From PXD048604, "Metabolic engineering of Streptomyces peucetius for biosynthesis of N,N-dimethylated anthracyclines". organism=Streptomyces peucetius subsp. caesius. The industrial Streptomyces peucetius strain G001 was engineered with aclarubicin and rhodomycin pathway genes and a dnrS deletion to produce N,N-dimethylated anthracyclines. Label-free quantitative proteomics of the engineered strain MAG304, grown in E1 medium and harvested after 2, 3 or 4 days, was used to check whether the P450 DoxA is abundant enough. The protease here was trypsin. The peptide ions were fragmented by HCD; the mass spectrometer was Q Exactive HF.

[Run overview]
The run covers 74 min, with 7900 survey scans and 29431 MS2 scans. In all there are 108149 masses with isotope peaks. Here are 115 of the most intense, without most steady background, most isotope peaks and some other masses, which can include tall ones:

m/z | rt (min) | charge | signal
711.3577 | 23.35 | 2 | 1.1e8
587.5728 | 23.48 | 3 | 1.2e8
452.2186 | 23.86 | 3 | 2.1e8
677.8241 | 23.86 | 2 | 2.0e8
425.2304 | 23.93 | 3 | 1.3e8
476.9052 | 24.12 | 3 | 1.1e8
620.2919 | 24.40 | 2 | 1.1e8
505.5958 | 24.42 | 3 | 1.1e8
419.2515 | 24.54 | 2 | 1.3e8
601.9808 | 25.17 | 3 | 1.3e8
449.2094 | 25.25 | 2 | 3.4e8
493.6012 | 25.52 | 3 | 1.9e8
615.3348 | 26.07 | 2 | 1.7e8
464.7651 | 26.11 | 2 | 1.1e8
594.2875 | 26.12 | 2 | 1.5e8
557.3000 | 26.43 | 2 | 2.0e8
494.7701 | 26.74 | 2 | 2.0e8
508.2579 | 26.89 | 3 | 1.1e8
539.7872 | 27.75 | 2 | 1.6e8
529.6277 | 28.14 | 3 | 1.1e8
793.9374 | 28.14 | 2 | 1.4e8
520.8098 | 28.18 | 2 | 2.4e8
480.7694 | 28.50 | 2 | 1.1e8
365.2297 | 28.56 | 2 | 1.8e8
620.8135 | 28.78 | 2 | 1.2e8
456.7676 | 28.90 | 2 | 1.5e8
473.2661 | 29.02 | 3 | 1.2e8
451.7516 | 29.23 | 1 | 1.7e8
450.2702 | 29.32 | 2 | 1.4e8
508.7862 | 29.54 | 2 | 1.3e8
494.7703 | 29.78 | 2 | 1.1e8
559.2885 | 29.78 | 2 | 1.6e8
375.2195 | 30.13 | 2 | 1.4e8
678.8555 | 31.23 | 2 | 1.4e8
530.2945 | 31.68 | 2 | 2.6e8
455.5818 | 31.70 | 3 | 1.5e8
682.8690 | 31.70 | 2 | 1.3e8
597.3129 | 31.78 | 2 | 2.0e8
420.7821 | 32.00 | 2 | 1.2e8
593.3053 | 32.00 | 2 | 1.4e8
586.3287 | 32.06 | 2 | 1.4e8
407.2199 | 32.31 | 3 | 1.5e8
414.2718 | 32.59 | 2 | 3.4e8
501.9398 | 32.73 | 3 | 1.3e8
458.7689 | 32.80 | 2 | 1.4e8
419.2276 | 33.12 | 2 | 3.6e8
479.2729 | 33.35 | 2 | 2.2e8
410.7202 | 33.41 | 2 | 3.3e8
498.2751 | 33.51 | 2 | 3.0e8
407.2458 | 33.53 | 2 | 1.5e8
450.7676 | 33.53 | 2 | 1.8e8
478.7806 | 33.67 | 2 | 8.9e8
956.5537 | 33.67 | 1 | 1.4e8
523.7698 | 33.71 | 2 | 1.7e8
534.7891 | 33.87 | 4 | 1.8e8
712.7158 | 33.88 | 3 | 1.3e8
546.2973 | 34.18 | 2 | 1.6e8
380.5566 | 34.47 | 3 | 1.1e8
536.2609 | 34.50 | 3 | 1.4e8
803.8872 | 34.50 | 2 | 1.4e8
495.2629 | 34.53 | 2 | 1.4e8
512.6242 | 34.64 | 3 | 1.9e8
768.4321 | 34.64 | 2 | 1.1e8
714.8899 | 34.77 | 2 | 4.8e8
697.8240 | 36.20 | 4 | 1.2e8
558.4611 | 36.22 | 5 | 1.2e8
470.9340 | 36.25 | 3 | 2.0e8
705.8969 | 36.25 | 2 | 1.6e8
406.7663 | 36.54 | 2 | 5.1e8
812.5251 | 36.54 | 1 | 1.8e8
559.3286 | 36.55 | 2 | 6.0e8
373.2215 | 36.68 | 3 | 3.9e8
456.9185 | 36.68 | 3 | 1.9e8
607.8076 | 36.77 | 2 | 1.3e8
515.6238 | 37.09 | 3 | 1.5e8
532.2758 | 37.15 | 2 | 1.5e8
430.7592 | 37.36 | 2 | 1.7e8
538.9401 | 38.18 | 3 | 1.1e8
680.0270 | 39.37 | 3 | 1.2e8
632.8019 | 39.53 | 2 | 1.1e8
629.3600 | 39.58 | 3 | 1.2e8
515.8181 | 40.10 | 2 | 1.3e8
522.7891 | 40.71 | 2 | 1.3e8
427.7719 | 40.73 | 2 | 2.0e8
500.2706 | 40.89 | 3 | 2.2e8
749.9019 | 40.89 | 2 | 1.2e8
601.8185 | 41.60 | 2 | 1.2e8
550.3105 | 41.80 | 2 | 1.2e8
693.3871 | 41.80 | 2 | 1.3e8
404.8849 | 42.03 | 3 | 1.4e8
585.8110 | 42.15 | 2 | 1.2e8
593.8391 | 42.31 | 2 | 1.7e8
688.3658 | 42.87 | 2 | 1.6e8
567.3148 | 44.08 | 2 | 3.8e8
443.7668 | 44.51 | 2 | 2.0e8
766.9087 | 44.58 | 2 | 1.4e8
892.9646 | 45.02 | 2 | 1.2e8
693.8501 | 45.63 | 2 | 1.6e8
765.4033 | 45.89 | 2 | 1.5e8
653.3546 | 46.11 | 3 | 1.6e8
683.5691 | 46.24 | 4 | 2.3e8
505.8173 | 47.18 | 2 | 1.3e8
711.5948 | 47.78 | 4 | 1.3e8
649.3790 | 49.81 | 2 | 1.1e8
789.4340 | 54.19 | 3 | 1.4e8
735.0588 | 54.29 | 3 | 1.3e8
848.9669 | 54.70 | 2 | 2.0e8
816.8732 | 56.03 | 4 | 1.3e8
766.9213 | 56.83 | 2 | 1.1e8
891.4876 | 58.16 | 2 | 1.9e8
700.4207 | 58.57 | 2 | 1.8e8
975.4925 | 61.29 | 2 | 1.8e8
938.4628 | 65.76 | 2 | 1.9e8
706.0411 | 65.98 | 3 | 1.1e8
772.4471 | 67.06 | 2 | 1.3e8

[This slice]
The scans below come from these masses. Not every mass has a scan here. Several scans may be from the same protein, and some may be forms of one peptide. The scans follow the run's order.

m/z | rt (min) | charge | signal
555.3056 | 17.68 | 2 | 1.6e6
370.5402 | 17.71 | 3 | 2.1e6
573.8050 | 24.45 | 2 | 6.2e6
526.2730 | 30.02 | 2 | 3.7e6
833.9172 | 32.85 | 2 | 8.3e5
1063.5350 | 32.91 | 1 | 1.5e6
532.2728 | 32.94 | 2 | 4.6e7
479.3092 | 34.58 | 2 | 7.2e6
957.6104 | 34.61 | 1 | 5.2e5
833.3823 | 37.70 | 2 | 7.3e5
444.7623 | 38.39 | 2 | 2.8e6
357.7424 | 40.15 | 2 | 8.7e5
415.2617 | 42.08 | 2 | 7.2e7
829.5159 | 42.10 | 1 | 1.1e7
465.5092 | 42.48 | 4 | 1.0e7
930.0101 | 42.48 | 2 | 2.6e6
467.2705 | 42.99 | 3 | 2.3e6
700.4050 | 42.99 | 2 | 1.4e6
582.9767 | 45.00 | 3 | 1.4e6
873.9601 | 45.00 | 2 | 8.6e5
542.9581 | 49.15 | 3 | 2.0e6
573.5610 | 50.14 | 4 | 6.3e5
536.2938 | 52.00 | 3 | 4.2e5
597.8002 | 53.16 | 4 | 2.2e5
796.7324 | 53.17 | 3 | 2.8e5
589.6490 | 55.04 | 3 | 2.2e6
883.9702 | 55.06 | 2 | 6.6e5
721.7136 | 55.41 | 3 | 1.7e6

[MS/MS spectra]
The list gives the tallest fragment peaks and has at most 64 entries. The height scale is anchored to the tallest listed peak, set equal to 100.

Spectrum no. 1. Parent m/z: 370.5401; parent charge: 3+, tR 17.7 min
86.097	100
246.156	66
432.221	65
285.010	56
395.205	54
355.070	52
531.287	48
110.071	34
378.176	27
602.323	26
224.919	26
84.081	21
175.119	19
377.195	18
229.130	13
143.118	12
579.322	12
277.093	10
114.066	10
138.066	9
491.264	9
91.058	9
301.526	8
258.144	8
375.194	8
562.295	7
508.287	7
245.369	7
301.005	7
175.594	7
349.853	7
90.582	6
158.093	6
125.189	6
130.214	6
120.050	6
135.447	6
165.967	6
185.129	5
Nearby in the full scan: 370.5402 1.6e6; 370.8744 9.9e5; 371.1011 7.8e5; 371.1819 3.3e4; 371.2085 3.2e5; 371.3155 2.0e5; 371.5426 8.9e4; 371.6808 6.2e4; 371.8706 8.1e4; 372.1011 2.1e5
Best match: KEHIAVGEAR
ID confidence: confident, 99%
Assigned peaks: 86.097 = Imm-L/I, 246.156 = y2, 432.221 = y4, 395.205 = b3, 531.287 = y5, 110.071 = Imm-H, 378.176 = b3-NH3, 602.323 = y6, 84.081 = Imm-K-NH3, 175.119 = y1, 377.195 = b3-H2O, 229.130 = y2-NH3, 579.322 = b5, 491.264 = y9^2, 258.144 = b2, 375.194 = y3, 562.295 = b5-NH3, 508.287 = b4, 158.093 = y1-NH3, 185.129 = internal-IA

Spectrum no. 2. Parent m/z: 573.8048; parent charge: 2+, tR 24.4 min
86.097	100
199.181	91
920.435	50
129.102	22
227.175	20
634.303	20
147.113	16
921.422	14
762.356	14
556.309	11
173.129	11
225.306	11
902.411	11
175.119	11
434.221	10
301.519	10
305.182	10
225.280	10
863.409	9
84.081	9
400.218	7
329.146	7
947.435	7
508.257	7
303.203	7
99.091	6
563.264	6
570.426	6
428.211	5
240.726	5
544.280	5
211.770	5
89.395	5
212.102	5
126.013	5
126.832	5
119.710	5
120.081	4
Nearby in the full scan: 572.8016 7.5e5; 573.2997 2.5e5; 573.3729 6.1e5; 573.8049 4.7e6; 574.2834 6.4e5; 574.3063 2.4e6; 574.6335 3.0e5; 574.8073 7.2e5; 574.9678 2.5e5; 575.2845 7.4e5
Best match: LLGTQAEESAK
ID confidence: confident, 99%
Assigned peaks: 86.097 = Imm-L/I, 199.181 = a2, 920.435 = y9, 129.102 = y1-H2O, 227.175 = b2, 634.303 = y6, 147.113 = y1, 762.356 = y7, 902.411 = y9-H2O, 434.221 = y4, 305.182 = y3, 863.409 = y8, 84.081 = Imm-K-NH3, 400.218 = internal-LGTQ, 329.146 = internal-QAE, 508.257 = y10-H2O^2, 563.264 = y5

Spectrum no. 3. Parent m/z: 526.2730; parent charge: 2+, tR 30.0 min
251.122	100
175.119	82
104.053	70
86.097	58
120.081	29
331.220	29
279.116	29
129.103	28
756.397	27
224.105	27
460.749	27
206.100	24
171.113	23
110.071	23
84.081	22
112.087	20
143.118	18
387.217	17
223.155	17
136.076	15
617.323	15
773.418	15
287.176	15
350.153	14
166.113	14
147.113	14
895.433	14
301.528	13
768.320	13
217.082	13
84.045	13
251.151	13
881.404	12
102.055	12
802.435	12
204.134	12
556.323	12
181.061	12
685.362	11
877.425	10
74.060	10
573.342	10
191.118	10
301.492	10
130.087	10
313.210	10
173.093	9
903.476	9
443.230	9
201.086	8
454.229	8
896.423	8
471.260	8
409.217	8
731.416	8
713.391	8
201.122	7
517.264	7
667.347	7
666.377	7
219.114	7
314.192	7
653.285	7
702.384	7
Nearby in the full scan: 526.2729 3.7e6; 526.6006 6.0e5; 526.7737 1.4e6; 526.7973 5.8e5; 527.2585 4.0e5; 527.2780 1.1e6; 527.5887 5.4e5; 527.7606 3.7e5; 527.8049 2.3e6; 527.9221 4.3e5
Best match: MFAEIERR
ID confidence: confident, 99%
Assigned peaks: 251.122 = a2, 175.119 = y1, 104.053 = Imm-M, 86.097 = Imm-L/I, 120.081 = Imm-F, 331.220 = y2, 279.116 = b2, 756.397 = y6-NH3, 460.749 = y7^2, 112.087 = Imm-R-NH3, 387.217 = y6^2, 773.418 = y6, 287.176 = y4^2, 350.153 = b3, 84.045 = Imm-E-H2O, 102.055 = Imm-E, 556.323 = y4-NH3, 685.362 = y5-NH3, 877.425 = b7, 573.342 = y4, 191.118 = internal-FA-CO, 313.210 = y2-H2O, 173.093 = internal-AE-CO, 903.476 = y7-NH3, 443.230 = y3-NH3, 201.086 = internal-AE, 517.264 = prec-H2O^2, 219.114 = internal-FA, 314.192 = y2-NH3, 702.384 = y5

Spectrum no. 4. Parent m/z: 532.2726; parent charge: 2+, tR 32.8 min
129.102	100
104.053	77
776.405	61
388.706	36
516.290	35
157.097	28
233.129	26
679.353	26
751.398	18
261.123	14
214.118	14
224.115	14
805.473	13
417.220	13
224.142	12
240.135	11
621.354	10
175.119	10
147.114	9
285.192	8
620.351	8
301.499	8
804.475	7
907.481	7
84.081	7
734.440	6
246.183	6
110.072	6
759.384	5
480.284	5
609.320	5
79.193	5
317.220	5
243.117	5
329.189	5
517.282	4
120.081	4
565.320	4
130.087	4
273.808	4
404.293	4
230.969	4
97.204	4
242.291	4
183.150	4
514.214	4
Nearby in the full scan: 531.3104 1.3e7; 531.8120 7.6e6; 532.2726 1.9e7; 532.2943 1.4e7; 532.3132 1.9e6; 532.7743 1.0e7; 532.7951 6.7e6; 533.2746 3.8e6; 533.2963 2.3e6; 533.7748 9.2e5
Best match: VGMPYVNQR
ID confidence: confident, 99%
Assigned peaks: 129.102 = a2, 104.053 = Imm-M, 776.405 = y6, 388.706 = y6^2, 516.290 = y4, 157.097 = b2, 233.129 = internal-PY-CO, 679.353 = y5, 261.123 = internal-PY, 214.118 = internal-VN, 417.220 = y3, 175.119 = y1, 759.384 = y6-NH3

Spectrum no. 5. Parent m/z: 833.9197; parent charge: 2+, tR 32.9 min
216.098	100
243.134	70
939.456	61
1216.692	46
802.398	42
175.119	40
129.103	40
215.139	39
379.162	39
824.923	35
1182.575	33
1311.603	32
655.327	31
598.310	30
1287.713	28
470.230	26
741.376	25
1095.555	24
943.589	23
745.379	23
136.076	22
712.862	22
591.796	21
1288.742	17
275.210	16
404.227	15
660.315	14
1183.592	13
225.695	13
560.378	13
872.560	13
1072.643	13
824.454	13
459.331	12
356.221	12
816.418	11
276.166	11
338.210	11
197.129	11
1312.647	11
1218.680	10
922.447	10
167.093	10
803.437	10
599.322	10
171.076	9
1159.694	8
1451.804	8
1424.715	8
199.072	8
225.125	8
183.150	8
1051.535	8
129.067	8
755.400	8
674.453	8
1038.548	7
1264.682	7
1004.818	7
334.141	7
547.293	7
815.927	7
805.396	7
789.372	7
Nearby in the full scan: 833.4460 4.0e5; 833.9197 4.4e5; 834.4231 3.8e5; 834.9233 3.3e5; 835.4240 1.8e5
Best match: ELLESGVHFGH[Carbamidomethyl]QTR
ID confidence: likely, 75%
Assigned peaks: 243.134 = b2, 939.456 = y7, 802.398 = y6, 175.119 = y1, 215.139 = a2, 824.923 = prec-H2O^2, 1182.575 = y10, 1311.603 = y11, 655.327 = y5, 598.310 = y4, 470.230 = y7^2, 1095.555 = y9, 712.862 = y12^2, 591.796 = y10^2, 404.227 = y3, 356.221 = b3, 276.166 = y2, 338.210 = b3-H2O, 1424.715 = y12, 225.125 = b2-H2O, 1051.535 = b10-H2O

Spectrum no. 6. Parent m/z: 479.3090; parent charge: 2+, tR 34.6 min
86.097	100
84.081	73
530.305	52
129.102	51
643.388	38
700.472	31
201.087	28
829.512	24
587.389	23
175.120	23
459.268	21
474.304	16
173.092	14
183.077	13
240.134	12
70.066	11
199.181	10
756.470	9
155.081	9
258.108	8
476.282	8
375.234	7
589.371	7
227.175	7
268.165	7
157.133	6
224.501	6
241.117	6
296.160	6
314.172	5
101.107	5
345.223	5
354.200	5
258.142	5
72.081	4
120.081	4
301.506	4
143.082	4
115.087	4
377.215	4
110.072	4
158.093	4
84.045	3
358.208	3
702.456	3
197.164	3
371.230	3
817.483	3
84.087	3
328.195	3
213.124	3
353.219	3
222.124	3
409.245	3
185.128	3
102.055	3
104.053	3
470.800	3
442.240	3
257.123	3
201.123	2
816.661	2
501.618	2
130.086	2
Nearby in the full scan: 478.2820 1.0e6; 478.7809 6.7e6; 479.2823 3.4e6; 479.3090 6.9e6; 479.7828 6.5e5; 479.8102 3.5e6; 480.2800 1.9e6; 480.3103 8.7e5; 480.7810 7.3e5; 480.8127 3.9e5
Best match: KELLVLSR
ID confidence: confident, 99%
Assigned peaks: 86.097 = Imm-L/I, 84.081 = Imm-K-NH3, 700.472 = y6, 829.512 = y7, 587.389 = y5, 175.120 = y1, 474.304 = y4, 240.134 = b2-H2O, 375.234 = y3, 241.117 = b2-NH3, 101.107 = a1, 354.200 = b3-NH3, 258.142 = b2, 72.081 = Imm-V, 158.093 = y1-NH3, 84.045 = Imm-E-H2O, 358.208 = y3-NH3, 371.230 = b3, 353.219 = b3-H2O, 102.055 = Imm-E, 470.800 = prec-NH3^2
Probable co-eluting peptide: EAILANAVR (2+, m/z 478.78): 201.087 = b2, 314.172 = b3, 345.223 = y3, 459.268 = y4, 530.305 = y5, 643.388 = y6, 756.470 = y7

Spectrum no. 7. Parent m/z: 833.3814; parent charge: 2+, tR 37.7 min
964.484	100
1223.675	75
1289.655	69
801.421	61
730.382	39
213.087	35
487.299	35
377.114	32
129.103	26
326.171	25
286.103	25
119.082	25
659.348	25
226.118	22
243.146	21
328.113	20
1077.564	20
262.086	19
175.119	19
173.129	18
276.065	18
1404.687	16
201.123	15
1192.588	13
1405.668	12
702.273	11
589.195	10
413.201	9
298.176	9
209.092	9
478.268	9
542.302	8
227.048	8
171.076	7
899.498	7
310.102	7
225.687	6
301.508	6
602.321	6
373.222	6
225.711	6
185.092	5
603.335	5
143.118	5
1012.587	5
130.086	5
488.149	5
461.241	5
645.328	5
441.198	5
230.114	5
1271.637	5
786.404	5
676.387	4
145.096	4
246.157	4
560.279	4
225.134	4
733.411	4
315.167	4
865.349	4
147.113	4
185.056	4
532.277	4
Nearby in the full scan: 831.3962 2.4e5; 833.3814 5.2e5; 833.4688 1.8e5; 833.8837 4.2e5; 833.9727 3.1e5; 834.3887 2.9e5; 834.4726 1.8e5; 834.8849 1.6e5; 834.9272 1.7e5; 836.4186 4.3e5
Best match: TC[Carbamidomethyl]DPDIYAAGDVAAAR
ID confidence: confident, 99%
Assigned peaks: 964.484 = y10, 1289.655 = y13, 801.421 = y9, 730.382 = y8, 213.087 = internal-DP, 487.299 = y5, 377.114 = b3, 326.171 = internal-PDI, 659.348 = y7, 328.113 = internal-DPD, 1077.564 = y11, 262.086 = b2, 175.119 = y1, 276.065 = internal-C[Carbamidomethyl]D, 1404.687 = y14, 1192.588 = y12, 702.273 = b6, 589.195 = b5, 602.321 = y6, 185.092 = internal-DP-CO, 645.328 = y13^2, 441.198 = internal-DPDI, 1271.637 = y13-H2O, 246.157 = y2, 865.349 = b7
Probable co-eluting peptide: TVNKPNLLENVAPTR (2+, m/z 833.47): 201.123 = b2, 315.167 = b3, 373.222 = y3, 899.498 = y8, 1223.675 = y11

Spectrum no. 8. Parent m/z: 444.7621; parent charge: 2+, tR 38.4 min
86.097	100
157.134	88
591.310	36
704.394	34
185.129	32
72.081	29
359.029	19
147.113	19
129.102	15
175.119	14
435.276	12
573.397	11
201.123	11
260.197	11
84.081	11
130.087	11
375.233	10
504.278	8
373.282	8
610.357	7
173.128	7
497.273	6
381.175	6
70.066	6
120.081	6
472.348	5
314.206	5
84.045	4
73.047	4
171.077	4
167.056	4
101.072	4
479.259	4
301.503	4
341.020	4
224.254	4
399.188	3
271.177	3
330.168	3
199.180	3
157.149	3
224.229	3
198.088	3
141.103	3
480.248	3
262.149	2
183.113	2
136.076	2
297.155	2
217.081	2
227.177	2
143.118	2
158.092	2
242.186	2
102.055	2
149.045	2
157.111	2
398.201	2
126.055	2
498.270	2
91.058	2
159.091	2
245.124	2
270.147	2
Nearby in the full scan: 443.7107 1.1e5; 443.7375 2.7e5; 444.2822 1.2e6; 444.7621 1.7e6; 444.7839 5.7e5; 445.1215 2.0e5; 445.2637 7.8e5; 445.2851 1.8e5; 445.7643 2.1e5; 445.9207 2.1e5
Best match: AILSELSR
ID confidence: probable, 95%
Assigned peaks: 86.097 = Imm-L/I, 157.134 = a2, 591.310 = y5, 704.394 = y6, 185.129 = b2, 175.119 = y1, 201.123 = internal-LS, 375.233 = y3, 504.278 = y4, 173.128 = internal-LS-CO, 314.206 = internal-ILS, 84.045 = Imm-E-H2O, 330.168 = internal-LSE, 199.180 = internal-IL-CO, 262.149 = y2, 183.113 = internal-LS-H2O, 217.081 = internal-SE, 227.177 = internal-IL, 158.092 = y1-NH3, 102.055 = Imm-E, 245.124 = y2-NH3

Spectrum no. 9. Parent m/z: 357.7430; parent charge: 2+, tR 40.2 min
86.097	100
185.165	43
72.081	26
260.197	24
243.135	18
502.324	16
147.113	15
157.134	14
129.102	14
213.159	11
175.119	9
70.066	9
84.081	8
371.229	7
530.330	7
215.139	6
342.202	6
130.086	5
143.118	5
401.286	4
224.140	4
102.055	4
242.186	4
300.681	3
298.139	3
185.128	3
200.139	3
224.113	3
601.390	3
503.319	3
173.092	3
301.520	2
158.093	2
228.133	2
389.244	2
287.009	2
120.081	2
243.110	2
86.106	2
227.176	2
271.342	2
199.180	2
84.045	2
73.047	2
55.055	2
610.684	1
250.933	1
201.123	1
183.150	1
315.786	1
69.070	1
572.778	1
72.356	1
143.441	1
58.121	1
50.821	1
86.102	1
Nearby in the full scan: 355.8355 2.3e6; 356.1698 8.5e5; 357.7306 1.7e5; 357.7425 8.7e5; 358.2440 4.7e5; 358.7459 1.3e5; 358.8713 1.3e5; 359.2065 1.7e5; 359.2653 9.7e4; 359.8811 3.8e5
Best match: not identified

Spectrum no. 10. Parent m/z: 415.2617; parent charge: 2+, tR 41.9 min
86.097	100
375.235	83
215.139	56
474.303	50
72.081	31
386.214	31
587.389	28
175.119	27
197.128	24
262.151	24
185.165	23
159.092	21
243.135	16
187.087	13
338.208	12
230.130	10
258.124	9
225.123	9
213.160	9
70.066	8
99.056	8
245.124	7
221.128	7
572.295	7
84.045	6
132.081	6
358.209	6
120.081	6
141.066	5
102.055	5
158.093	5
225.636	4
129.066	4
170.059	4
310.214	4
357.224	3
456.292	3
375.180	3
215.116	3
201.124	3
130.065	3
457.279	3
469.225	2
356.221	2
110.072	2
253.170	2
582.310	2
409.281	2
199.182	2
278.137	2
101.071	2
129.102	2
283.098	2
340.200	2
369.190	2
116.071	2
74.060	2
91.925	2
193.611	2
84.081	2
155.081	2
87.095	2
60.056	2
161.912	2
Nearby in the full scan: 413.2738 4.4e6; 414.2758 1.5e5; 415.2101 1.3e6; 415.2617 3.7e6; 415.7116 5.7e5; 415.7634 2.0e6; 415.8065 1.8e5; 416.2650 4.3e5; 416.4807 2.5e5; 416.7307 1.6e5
Compared with scan 6, this peptide measures about 128.09 Da lighter. Recurring here: that scan's y1, y3, y4 and y5. Moved by the same mass: that scan's b3 to 243.135 (b2 here).
Best match: ELLVLSR
ID confidence: confident, 99%
Assigned peaks: 86.097 = Imm-L/I, 375.235 = y3, 215.139 = a2, 474.303 = y4, 72.081 = Imm-V, 587.389 = y5, 175.119 = y1, 262.151 = y2, 185.165 = internal-LV-CO, 243.135 = b2, 338.208 = b3-H2O, 225.123 = b2-H2O, 213.160 = internal-LV, 245.124 = y2-NH3, 84.045 = Imm-E-H2O, 358.209 = y3-NH3, 102.055 = a1, 158.093 = y1-NH3, 357.224 = y3-H2O, 456.292 = y4-H2O, 201.124 = internal-LS, 457.279 = y4-NH3, 356.221 = b3

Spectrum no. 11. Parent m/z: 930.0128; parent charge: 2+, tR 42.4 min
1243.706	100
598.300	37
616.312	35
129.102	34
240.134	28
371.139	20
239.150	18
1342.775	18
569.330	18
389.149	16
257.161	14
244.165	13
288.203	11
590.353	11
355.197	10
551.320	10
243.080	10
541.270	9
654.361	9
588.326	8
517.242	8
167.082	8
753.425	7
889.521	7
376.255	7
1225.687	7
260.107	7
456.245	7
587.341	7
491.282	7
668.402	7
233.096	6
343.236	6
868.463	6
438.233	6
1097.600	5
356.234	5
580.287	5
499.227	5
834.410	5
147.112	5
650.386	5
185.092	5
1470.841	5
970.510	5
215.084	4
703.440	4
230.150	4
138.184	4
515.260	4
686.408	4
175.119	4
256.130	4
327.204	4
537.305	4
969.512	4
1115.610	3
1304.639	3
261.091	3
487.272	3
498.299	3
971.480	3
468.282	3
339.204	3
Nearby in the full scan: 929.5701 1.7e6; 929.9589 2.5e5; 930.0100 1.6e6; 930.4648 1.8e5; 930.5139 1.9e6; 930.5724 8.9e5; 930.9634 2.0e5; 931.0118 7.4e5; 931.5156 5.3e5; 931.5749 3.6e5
Best match: EMQKVPSAVWIVDTKK
ID confidence: confident, 99%
Assigned peaks: 1243.706 = y11, 598.300 = b5-H2O, 616.312 = b5, 129.102 = y1-H2O, 371.139 = b3-H2O, 1342.775 = y12, 389.149 = b3, 257.161 = internal-QK, 590.353 = y5, 355.197 = internal-VPSA, 243.080 = b2-H2O, 654.361 = internal-PSAVWI, 517.242 = b4, 167.082 = internal-PS-H2O, 889.521 = y7, 376.255 = y3, 1225.687 = y11-H2O, 260.107 = internal-MQ, 491.282 = y4, 233.096 = a2, 499.227 = b4-H2O, 147.112 = y1, 185.092 = internal-PS, 970.510 = b9, 703.440 = y6, 230.150 = internal-TK, 686.408 = y6-NH3, 256.130 = internal-PSA, 261.091 = b2, 487.272 = internal-MQKV

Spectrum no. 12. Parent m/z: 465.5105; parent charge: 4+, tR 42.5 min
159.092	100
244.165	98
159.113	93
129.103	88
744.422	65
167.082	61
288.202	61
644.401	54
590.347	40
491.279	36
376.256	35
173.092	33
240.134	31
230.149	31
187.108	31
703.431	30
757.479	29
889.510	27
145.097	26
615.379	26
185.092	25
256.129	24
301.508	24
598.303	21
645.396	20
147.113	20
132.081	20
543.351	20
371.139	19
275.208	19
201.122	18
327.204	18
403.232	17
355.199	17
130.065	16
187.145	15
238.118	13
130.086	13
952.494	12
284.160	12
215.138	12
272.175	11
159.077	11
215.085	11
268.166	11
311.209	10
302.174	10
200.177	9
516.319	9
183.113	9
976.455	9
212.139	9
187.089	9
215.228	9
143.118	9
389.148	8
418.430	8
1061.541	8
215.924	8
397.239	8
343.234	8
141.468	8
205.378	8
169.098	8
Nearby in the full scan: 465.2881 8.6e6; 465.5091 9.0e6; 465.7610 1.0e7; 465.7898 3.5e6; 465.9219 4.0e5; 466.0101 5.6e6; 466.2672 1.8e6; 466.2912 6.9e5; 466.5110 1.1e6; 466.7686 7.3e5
The same neutral mass as scan 11, at another charge and at about the same time. Recurring here: that scan's b3, y1, y3, y4, y5, y6 and y7.
Best match: EMQKVPSAVWIVDTKK
ID confidence: confident, 99%
Assigned peaks: 159.092 = Imm-W, 129.103 = y1-H2O, 590.347 = y5, 491.279 = y4, 376.256 = y3, 703.431 = y6, 889.510 = y7, 256.129 = internal-PSA, 598.303 = b5-H2O, 147.113 = y1, 371.139 = b3-H2O, 275.208 = y2, 238.118 = internal-PSA-H2O, 130.086 = y1-NH3, 952.494 = b9-H2O, 284.160 = internal-VPS, 389.148 = b3

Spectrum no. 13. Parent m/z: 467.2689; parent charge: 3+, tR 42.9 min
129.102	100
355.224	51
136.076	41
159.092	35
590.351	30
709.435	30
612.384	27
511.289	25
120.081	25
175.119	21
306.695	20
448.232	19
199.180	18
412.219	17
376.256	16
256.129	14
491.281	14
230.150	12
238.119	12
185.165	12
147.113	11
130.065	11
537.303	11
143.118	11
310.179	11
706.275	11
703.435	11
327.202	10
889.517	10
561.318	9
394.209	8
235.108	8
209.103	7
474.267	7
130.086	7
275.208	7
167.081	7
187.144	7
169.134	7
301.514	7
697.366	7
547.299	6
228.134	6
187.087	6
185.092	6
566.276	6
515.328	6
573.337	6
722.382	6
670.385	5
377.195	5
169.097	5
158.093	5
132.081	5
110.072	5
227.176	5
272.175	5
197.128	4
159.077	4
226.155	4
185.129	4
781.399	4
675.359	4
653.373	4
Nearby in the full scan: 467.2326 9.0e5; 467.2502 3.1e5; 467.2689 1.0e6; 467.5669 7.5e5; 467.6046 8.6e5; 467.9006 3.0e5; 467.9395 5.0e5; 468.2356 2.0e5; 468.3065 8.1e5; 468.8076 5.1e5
Relative to scan 11, the neutral mass is about 459.23 Da lighter. The peaks in common include that scan's y1, y3, y4, y5, y6 and y7. Shifted by that mass: scan 11's b9 to 511.289 (b5 here).
Best match: [Carbamidomethyl]-VPSAVWIVDTKK
ID confidence: likely, 70%
Assigned peaks: 129.102 = a1, 159.092 = Imm-W, 590.351 = y5, 511.289 = b5, 412.219 = b4, 376.256 = y3, 256.129 = internal-PSA, 491.281 = y4, 238.119 = internal-PSA-H2O, 147.113 = y1, 703.435 = y6, 889.517 = y7, 394.209 = b4-H2O, 130.086 = y1-NH3, 275.208 = y2, 697.366 = b6, 226.155 = a2

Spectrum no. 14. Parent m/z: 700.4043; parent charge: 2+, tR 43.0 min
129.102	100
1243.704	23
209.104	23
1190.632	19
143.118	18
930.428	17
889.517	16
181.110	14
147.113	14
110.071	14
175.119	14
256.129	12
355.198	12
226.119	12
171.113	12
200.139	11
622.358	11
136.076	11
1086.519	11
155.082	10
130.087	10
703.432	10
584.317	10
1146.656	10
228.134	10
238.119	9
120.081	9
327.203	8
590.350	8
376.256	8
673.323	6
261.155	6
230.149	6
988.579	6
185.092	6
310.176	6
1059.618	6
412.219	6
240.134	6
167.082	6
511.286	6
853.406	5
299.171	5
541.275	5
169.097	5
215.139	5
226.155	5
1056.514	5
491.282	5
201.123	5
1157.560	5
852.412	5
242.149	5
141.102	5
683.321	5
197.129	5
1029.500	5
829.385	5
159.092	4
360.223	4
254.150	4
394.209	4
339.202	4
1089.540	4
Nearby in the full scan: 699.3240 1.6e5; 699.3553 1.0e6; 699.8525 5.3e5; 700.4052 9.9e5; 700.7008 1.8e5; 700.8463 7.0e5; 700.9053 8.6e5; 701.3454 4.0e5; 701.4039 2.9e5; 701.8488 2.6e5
Against scan 11, the neutral mass is about 459.22 Da lighter. The peaks in common include scan 11's y1, y3, y4, y5, y6, y7 and y11. Moved by the same mass: scan 11's b9 to 511.286 (b5 here).
Best match: [Carbamidomethyl]-VPSAVWIVDTKK
ID confidence: probable, 85%
Assigned peaks: 129.102 = a1, 1243.704 = y11, 889.517 = y7, 147.113 = y1, 256.129 = internal-PSA, 355.198 = internal-PSAV, 622.358 = y11^2, 130.087 = y1-NH3, 703.432 = y6, 1146.656 = y10, 238.119 = internal-PSA-H2O, 590.350 = y5, 376.256 = y3, 988.579 = y8, 1059.618 = y9, 412.219 = b4, 511.286 = b5, 541.275 = internal-PSAVW, 226.155 = a2, 491.282 = y4, 159.092 = Imm-W, 254.150 = b2, 394.209 = b4-H2O

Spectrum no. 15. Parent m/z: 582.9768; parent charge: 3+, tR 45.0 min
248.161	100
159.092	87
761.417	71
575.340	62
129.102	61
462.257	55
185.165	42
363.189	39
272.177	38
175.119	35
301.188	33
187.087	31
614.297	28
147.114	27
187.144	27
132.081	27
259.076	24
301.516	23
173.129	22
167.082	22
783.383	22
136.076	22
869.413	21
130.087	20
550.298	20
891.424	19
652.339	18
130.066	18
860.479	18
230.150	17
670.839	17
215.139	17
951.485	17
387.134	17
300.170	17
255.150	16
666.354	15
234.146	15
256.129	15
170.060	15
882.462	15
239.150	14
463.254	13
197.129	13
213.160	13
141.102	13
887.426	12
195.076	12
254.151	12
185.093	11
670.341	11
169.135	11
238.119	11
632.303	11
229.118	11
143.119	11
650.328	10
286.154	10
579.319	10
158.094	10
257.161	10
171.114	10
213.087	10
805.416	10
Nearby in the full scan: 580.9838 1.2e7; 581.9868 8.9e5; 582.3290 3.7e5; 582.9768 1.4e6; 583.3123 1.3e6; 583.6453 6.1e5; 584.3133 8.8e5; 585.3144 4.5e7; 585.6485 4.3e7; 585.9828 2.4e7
Best match: EM[Oxidation]QKVPSAVWIVDTK
ID confidence: confident, 99%
Assigned peaks: 248.161 = y2, 159.092 = Imm-W, 761.417 = y6, 575.340 = y5, 129.102 = y1-H2O, 462.257 = y4, 185.165 = internal-IV-CO, 363.189 = y3, 272.177 = internal-WI-CO, 614.297 = b5-H2O, 147.114 = y1, 259.076 = b2-H2O, 167.082 = internal-PS-H2O, 869.413 = b8-H2O, 130.087 = y1-NH3, 860.479 = y7, 230.150 = y2-H2O, 387.134 = b3-H2O, 300.170 = internal-WI, 256.129 = internal-PSA, 197.129 = internal-VP, 213.160 = internal-IV, 887.426 = b8, 185.093 = internal-PS, 169.135 = internal-VP-CO, 238.119 = internal-PSA-H2O, 632.303 = b5, 143.119 = internal-AV-CO, 286.154 = internal-VW, 257.161 = internal-QK, 171.114 = internal-AV, 213.087 = b2-CH4SO

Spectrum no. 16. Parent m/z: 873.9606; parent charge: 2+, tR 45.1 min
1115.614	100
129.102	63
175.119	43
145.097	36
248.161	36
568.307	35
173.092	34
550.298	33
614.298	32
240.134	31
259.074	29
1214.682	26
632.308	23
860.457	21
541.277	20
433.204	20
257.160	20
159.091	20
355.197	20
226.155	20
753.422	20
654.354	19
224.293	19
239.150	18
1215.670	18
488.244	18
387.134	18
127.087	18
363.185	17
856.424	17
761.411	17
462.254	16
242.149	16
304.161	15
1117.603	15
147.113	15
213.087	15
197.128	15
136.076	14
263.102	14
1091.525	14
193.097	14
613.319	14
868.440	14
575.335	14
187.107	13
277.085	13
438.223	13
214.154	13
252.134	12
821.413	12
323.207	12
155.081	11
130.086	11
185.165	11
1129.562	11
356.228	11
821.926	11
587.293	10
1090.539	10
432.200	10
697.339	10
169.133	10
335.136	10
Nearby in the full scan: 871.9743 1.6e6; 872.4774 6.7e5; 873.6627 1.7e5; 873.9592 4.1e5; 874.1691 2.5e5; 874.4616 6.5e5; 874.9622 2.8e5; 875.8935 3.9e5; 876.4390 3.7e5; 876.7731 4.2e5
The same neutral mass as scan 15, in a different charge state and at about the same time. The peaks in common include scan 15's b5, y1, y2, y3, y4, y5 and y6.
Best match: EM[Oxidation]QKVPSAVWIVDTK
ID confidence: confident, 99%
Assigned peaks: 1115.614 = y10, 129.102 = y1-H2O, 248.161 = y2, 568.307 = b5-CH4SO, 614.298 = b5-H2O, 259.074 = b2-H2O, 1214.682 = y11, 632.308 = b5, 541.277 = internal-PSAVW, 159.091 = Imm-W, 355.197 = internal-VPSA, 387.134 = b3-H2O, 363.185 = y3, 761.411 = y6, 462.254 = y4, 147.113 = y1, 213.087 = b2-CH4SO, 575.335 = y5, 277.085 = b2, 130.086 = y1-NH3, 356.228 = internal-QKV

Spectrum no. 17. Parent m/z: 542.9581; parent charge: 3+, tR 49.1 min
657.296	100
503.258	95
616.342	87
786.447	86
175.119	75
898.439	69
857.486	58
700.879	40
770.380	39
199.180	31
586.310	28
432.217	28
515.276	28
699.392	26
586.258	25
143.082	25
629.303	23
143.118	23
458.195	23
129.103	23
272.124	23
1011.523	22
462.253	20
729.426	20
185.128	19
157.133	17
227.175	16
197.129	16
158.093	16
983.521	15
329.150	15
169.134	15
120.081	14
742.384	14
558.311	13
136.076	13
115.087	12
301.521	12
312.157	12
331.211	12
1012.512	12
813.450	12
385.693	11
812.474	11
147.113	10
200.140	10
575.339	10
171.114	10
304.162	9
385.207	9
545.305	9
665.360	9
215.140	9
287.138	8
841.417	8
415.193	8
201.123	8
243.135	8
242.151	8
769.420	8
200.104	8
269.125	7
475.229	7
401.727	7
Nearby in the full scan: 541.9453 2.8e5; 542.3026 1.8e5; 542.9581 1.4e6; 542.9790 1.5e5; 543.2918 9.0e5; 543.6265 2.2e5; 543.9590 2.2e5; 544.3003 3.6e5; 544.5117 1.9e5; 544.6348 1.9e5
Best match: DRADQALAGLLAQER
ID confidence: confident, 99%
Assigned peaks: 657.296 = b6, 503.258 = y4, 616.342 = y5, 786.447 = y7, 175.119 = y1, 898.439 = b9, 857.486 = y8, 770.380 = b7, 199.180 = internal-LL-CO, 432.217 = y3, 586.258 = b5, 629.303 = a6, 143.118 = internal-GL-CO, 458.195 = b4, 1011.523 = b10, 729.426 = y6, 185.128 = internal-AL, 157.133 = internal-AL-CO, 227.175 = internal-LL, 158.093 = y1-NH3, 983.521 = a10, 329.150 = b6^2, 742.384 = a7, 385.693 = b7^2, 171.114 = internal-GL, 304.162 = y2, 287.138 = y2-NH3, 841.417 = b8, 415.193 = y3-NH3, 242.151 = internal-LAG, 769.420 = y7-NH3, 200.104 = internal-QA
Probable co-eluting peptide: AAELLAGPWR (2+, m/z 542.30): 143.082 = b2, 272.124 = b3, 385.207 = b4, 515.276 = y4, 586.310 = y5, 699.392 = y6, 812.474 = y7

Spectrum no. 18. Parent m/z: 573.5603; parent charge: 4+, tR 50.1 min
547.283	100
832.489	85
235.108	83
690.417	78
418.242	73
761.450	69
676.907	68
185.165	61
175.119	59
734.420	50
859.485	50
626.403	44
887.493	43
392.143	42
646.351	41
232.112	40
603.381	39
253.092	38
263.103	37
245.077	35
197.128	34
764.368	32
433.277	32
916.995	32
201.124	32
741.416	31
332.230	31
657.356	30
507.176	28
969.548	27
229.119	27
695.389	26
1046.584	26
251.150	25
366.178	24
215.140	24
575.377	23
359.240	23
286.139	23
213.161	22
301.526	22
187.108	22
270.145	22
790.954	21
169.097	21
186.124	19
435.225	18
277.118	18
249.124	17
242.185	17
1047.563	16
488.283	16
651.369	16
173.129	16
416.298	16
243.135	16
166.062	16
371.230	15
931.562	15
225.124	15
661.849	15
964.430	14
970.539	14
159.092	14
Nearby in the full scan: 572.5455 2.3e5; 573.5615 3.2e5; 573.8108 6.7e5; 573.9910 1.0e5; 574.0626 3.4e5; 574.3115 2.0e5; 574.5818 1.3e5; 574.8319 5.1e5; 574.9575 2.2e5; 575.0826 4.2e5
Best match: LKELEQIDFEDVAASGLTK[Carbamidomethyl]K
ID confidence: possible, 45%
Alternative assignments: LKELEQIDFEDVAASGLTKK[Carbamidomethyl], unlikely, 30%
The peaks do not settle the modification site.
Assigned peaks (best match): 832.489 = y8, 690.417 = y6, 761.450 = y7, 392.143 = internal-DFE, 603.381 = y5, 433.277 = y3, 741.416 = b6, 332.230 = y2, 507.176 = internal-DFED, 1046.584 = y10, 286.139 = internal-DVA, 242.185 = b2, 371.230 = b3, 931.562 = y9, 661.849 = y12^2

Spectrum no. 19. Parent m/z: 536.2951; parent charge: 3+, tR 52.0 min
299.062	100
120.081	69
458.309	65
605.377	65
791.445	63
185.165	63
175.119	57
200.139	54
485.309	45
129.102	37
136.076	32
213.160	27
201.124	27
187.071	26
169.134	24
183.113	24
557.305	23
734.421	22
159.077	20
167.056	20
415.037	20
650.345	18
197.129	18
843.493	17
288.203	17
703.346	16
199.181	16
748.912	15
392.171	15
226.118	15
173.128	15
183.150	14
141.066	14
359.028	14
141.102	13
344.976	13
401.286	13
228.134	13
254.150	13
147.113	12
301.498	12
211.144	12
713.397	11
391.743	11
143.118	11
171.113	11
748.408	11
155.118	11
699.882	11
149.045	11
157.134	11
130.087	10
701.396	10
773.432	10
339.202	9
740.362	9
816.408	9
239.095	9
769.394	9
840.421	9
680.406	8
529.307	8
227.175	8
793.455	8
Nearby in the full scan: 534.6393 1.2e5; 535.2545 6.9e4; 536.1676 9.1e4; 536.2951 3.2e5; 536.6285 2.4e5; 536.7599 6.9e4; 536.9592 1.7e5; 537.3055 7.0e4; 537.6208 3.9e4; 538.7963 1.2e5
Best match: MKGTVGELGEFGLIR
ID confidence: confident, 99%
Assigned peaks: 120.081 = Imm-F, 458.309 = y4, 605.377 = y5, 791.445 = y7, 175.119 = y1, 734.421 = y6, 288.203 = y2, 703.346 = b7, 401.286 = y3, 773.432 = y7-H2O

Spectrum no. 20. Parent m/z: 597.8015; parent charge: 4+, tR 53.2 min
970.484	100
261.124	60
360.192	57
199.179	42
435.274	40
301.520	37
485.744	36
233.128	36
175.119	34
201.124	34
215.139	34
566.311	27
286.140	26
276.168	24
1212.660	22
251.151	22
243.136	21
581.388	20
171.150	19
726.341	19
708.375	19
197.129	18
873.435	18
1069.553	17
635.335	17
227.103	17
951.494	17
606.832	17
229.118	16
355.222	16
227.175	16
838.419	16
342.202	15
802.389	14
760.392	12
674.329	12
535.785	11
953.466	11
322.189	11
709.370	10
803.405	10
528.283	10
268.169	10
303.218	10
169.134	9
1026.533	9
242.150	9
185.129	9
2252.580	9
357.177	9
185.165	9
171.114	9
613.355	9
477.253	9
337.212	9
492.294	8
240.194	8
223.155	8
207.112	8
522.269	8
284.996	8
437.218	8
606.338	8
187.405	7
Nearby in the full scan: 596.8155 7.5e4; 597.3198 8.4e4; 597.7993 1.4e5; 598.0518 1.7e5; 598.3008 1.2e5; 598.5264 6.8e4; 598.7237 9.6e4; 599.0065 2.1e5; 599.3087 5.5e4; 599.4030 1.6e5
Best match: HLALMC[Carbamidomethyl]FSPYVVPAGAHQYAR
ID confidence: confident, 99%
Assigned peaks: 970.484 = y9, 360.192 = internal-PYV, 435.274 = b4, 485.744 = y9^2, 175.119 = y1, 566.311 = b5, 251.151 = b2, 726.341 = b6, 873.435 = y8, 1069.553 = y10, 802.389 = y7, 674.329 = y5, 953.466 = y9-NH3, 322.189 = b3, 223.155 = a2, 437.218 = b7^2

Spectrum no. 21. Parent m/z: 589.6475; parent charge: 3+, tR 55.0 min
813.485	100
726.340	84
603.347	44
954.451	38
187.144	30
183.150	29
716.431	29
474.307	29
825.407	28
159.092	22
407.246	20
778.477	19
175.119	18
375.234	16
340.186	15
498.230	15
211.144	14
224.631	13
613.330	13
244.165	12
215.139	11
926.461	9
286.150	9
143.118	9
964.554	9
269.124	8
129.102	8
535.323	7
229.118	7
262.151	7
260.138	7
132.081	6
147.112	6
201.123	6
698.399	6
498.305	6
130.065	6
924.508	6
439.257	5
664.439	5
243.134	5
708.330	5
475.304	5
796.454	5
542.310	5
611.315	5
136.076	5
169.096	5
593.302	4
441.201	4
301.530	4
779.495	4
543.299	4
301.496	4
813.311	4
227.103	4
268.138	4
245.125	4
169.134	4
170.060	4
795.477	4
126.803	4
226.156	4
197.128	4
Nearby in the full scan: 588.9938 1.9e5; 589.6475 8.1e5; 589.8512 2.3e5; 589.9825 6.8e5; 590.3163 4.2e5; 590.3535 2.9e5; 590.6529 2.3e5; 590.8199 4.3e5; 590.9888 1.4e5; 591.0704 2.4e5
Best match: ERPDLDVEPLEVLSR
ID confidence: confident, 99%
Assigned peaks: 813.485 = y7, 726.340 = b6, 603.347 = y5, 954.451 = b8, 183.150 = internal-PL-CO, 716.431 = y6, 474.307 = y4, 825.407 = b7, 407.246 = y7^2, 175.119 = y1, 375.234 = y3, 340.186 = internal-EPL, 498.230 = b4, 211.144 = internal-PL, 215.139 = internal-LE-CO, 926.461 = a8, 286.150 = b2, 269.124 = b2-NH3, 229.118 = internal-DL, 262.151 = y2, 201.123 = internal-LS, 924.508 = y8-H2O, 439.257 = internal-VEPL, 243.134 = internal-LE, 708.330 = b6-H2O, 796.454 = y7-NH3, 611.315 = b5, 593.302 = b5-H2O, 441.201 = internal-PDLD, 227.103 = internal-EP, 268.138 = b2-H2O, 245.125 = y2-NH3, 795.477 = y7-H2O

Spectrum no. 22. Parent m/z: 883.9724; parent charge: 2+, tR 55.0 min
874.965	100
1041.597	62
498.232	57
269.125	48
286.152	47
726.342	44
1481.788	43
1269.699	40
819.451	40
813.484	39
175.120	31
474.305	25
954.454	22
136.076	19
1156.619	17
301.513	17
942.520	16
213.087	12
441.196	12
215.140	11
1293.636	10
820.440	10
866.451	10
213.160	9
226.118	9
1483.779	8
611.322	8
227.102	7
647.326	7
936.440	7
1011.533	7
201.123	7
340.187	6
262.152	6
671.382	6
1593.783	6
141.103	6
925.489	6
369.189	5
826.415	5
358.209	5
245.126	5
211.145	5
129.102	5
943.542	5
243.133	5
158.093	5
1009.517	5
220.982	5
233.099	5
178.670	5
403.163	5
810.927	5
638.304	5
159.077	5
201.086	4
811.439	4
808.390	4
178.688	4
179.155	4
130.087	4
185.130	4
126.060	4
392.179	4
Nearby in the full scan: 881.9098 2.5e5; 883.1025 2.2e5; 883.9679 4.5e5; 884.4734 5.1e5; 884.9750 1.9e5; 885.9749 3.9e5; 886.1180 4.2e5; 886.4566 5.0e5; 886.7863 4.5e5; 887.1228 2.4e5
Same neutral mass as scan 21, at another charge and at about the same time. Recurring here: that scan's b4, b5, b6, b8, y1, y2, y4 and y7.
Best match: ERPDLDVEPLEVLSR
ID confidence: confident, 99%
Assigned peaks: 874.965 = prec-H2O^2, 1041.597 = y9, 498.232 = b4, 269.125 = b2-NH3, 286.152 = b2, 726.342 = b6, 1481.788 = y13, 1269.699 = y11, 819.451 = y14^2, 813.484 = y7, 175.120 = y1, 474.305 = y4, 954.454 = b8, 1156.619 = y10, 942.520 = y8, 213.087 = internal-PD, 441.196 = internal-PDLD, 215.140 = internal-LE-CO, 1293.636 = b11, 213.160 = internal-VL, 611.322 = b5, 227.102 = internal-EP, 647.326 = b11^2, 936.440 = b8-H2O, 201.123 = internal-LS, 340.187 = internal-EPL, 262.152 = y2, 369.189 = internal-RPD, 358.209 = y3-NH3, 245.126 = y2-NH3, 211.145 = internal-PL, 243.133 = internal-LE, 158.093 = y1-NH3, 808.390 = b7-NH3

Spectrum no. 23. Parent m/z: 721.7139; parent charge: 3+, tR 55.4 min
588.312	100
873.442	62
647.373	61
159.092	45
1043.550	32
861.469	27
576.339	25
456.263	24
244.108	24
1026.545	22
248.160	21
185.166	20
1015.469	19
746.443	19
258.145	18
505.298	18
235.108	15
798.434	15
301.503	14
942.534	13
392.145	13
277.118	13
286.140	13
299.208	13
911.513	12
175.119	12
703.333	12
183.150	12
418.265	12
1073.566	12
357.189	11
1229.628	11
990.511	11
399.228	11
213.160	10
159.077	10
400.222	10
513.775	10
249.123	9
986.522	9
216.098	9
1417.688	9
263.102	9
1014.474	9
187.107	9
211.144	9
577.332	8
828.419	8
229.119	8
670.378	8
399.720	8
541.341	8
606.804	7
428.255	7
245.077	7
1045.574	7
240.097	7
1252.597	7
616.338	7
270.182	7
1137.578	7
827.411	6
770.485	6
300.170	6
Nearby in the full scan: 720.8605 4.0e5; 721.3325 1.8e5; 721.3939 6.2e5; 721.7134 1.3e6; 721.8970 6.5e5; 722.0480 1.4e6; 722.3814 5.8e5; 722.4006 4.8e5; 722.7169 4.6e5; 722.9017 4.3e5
Best match: LK[Carbamidomethyl]ELEQIDFEDVAASGLTK
ID confidence: possible, 40%
Alternative assignments: [Carbamidomethyl]-LKELEQIDFEDVAASGLTK, unlikely, 30%
The peaks do not settle the modification site.
Assigned peaks (best match): 873.442 = b15^2, 647.373 = y7, 861.469 = y9, 576.339 = y6, 456.263 = b7^2, 1026.545 = b8, 248.160 = y2, 746.443 = y8, 258.145 = internal-SGL, 505.298 = y5, 235.108 = internal-DF-CO, 798.434 = b6, 392.145 = internal-DFE, 277.118 = internal-FE, 286.140 = internal-DVA, 299.208 = b2, 911.513 = b7, 418.265 = y4, 990.511 = y10, 159.077 = internal-AS, 513.775 = b8^2, 249.123 = internal-FE-CO, 216.098 = internal-ASG, 1417.688 = b11, 263.102 = internal-DF, 229.119 = internal-ID, 670.378 = b5, 399.720 = b6^2, 541.341 = b4, 428.255 = b3, 245.077 = internal-ED, 1252.597 = y12, 1137.578 = y11

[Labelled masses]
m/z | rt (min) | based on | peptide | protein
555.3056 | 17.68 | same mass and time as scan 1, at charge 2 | KEHIAVGEAR | rpsB
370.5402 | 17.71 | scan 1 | KEHIAVGEAR | rpsB
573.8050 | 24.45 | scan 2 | LLGTQAEESAK | -
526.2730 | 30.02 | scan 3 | MFAEIERR | -
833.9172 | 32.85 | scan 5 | ELLESGVHFGH[Carbamidomethyl]QTR (uncertain) | rpsB, if the peptide is right
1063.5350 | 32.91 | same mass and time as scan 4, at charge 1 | VGMPYVNQR | rpsB
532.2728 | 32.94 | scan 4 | VGMPYVNQR | rpsB
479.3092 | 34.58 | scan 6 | KELLVLSR | rpsB
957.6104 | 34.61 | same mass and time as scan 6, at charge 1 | KELLVLSR | rpsB
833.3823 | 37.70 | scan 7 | TC[Carbamidomethyl]DPDIYAAGDVAAAR | -
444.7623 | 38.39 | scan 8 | AILSELSR | MarR family transcriptional regulator (A0ABY6I9B6)
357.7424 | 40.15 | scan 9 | no label | -
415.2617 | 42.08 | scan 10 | ELLVLSR | rpsB
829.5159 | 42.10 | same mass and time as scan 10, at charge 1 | ELLVLSR | rpsB
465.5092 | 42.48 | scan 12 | EMQKVPSAVWIVDTKK | rpsB
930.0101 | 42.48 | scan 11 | EMQKVPSAVWIVDTKK | rpsB
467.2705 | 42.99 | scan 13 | [Carbamidomethyl]-VPSAVWIVDTKK (uncertain) | rpsB, if the peptide is right
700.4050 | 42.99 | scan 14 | [Carbamidomethyl]-VPSAVWIVDTKK | rpsB
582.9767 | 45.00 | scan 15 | EM[Oxidation]QKVPSAVWIVDTK | rpsB
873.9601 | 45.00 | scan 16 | EM[Oxidation]QKVPSAVWIVDTK | rpsB
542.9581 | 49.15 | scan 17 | DRADQALAGLLAQER | MarR family transcriptional regulator (A0ABY6I9B6)
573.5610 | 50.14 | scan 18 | LKELEQIDFEDVAASGLTK[Carbamidomethyl]K (only a guess) | rpsB, if the peptide is right
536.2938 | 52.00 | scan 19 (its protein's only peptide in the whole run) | MKGTVGELGEFGLIR | thiL (rests on one peptide)
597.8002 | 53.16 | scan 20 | HLALMC[Carbamidomethyl]FSPYVVPAGAHQYAR | -
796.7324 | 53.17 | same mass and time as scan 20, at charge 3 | HLALMC[Carbamidomethyl]FSPYVVPAGAHQYAR | -
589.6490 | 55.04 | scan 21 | ERPDLDVEPLEVLSR | MarR family transcriptional regulator (A0ABY6I9B6)
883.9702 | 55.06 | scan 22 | ERPDLDVEPLEVLSR | MarR family transcriptional regulator (A0ABY6I9B6)
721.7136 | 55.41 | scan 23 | LK[Carbamidomethyl]ELEQIDFEDVAASGLTK (only a guess) | rpsB, if the peptide is right

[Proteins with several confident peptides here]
- Scans 1, 4, 6, 10, 11, 12, 14, 15 and 16: 7 peptides of Small ribosomal subunit protein uS2 (rpsB, A0ABY6ICF2). These scans cover residues 87-95, 133-140 and 154-178 of its 300 residues. Scans 5, 13, 18 and 23 may belong here too.
- Scans 8, 17, 21 and 22: 3 peptides of MarR family transcriptional regulator (OGH68_14505, A0ABY6I9B6). These scans cover residues 15-29 and 121-143 of its 165 residues.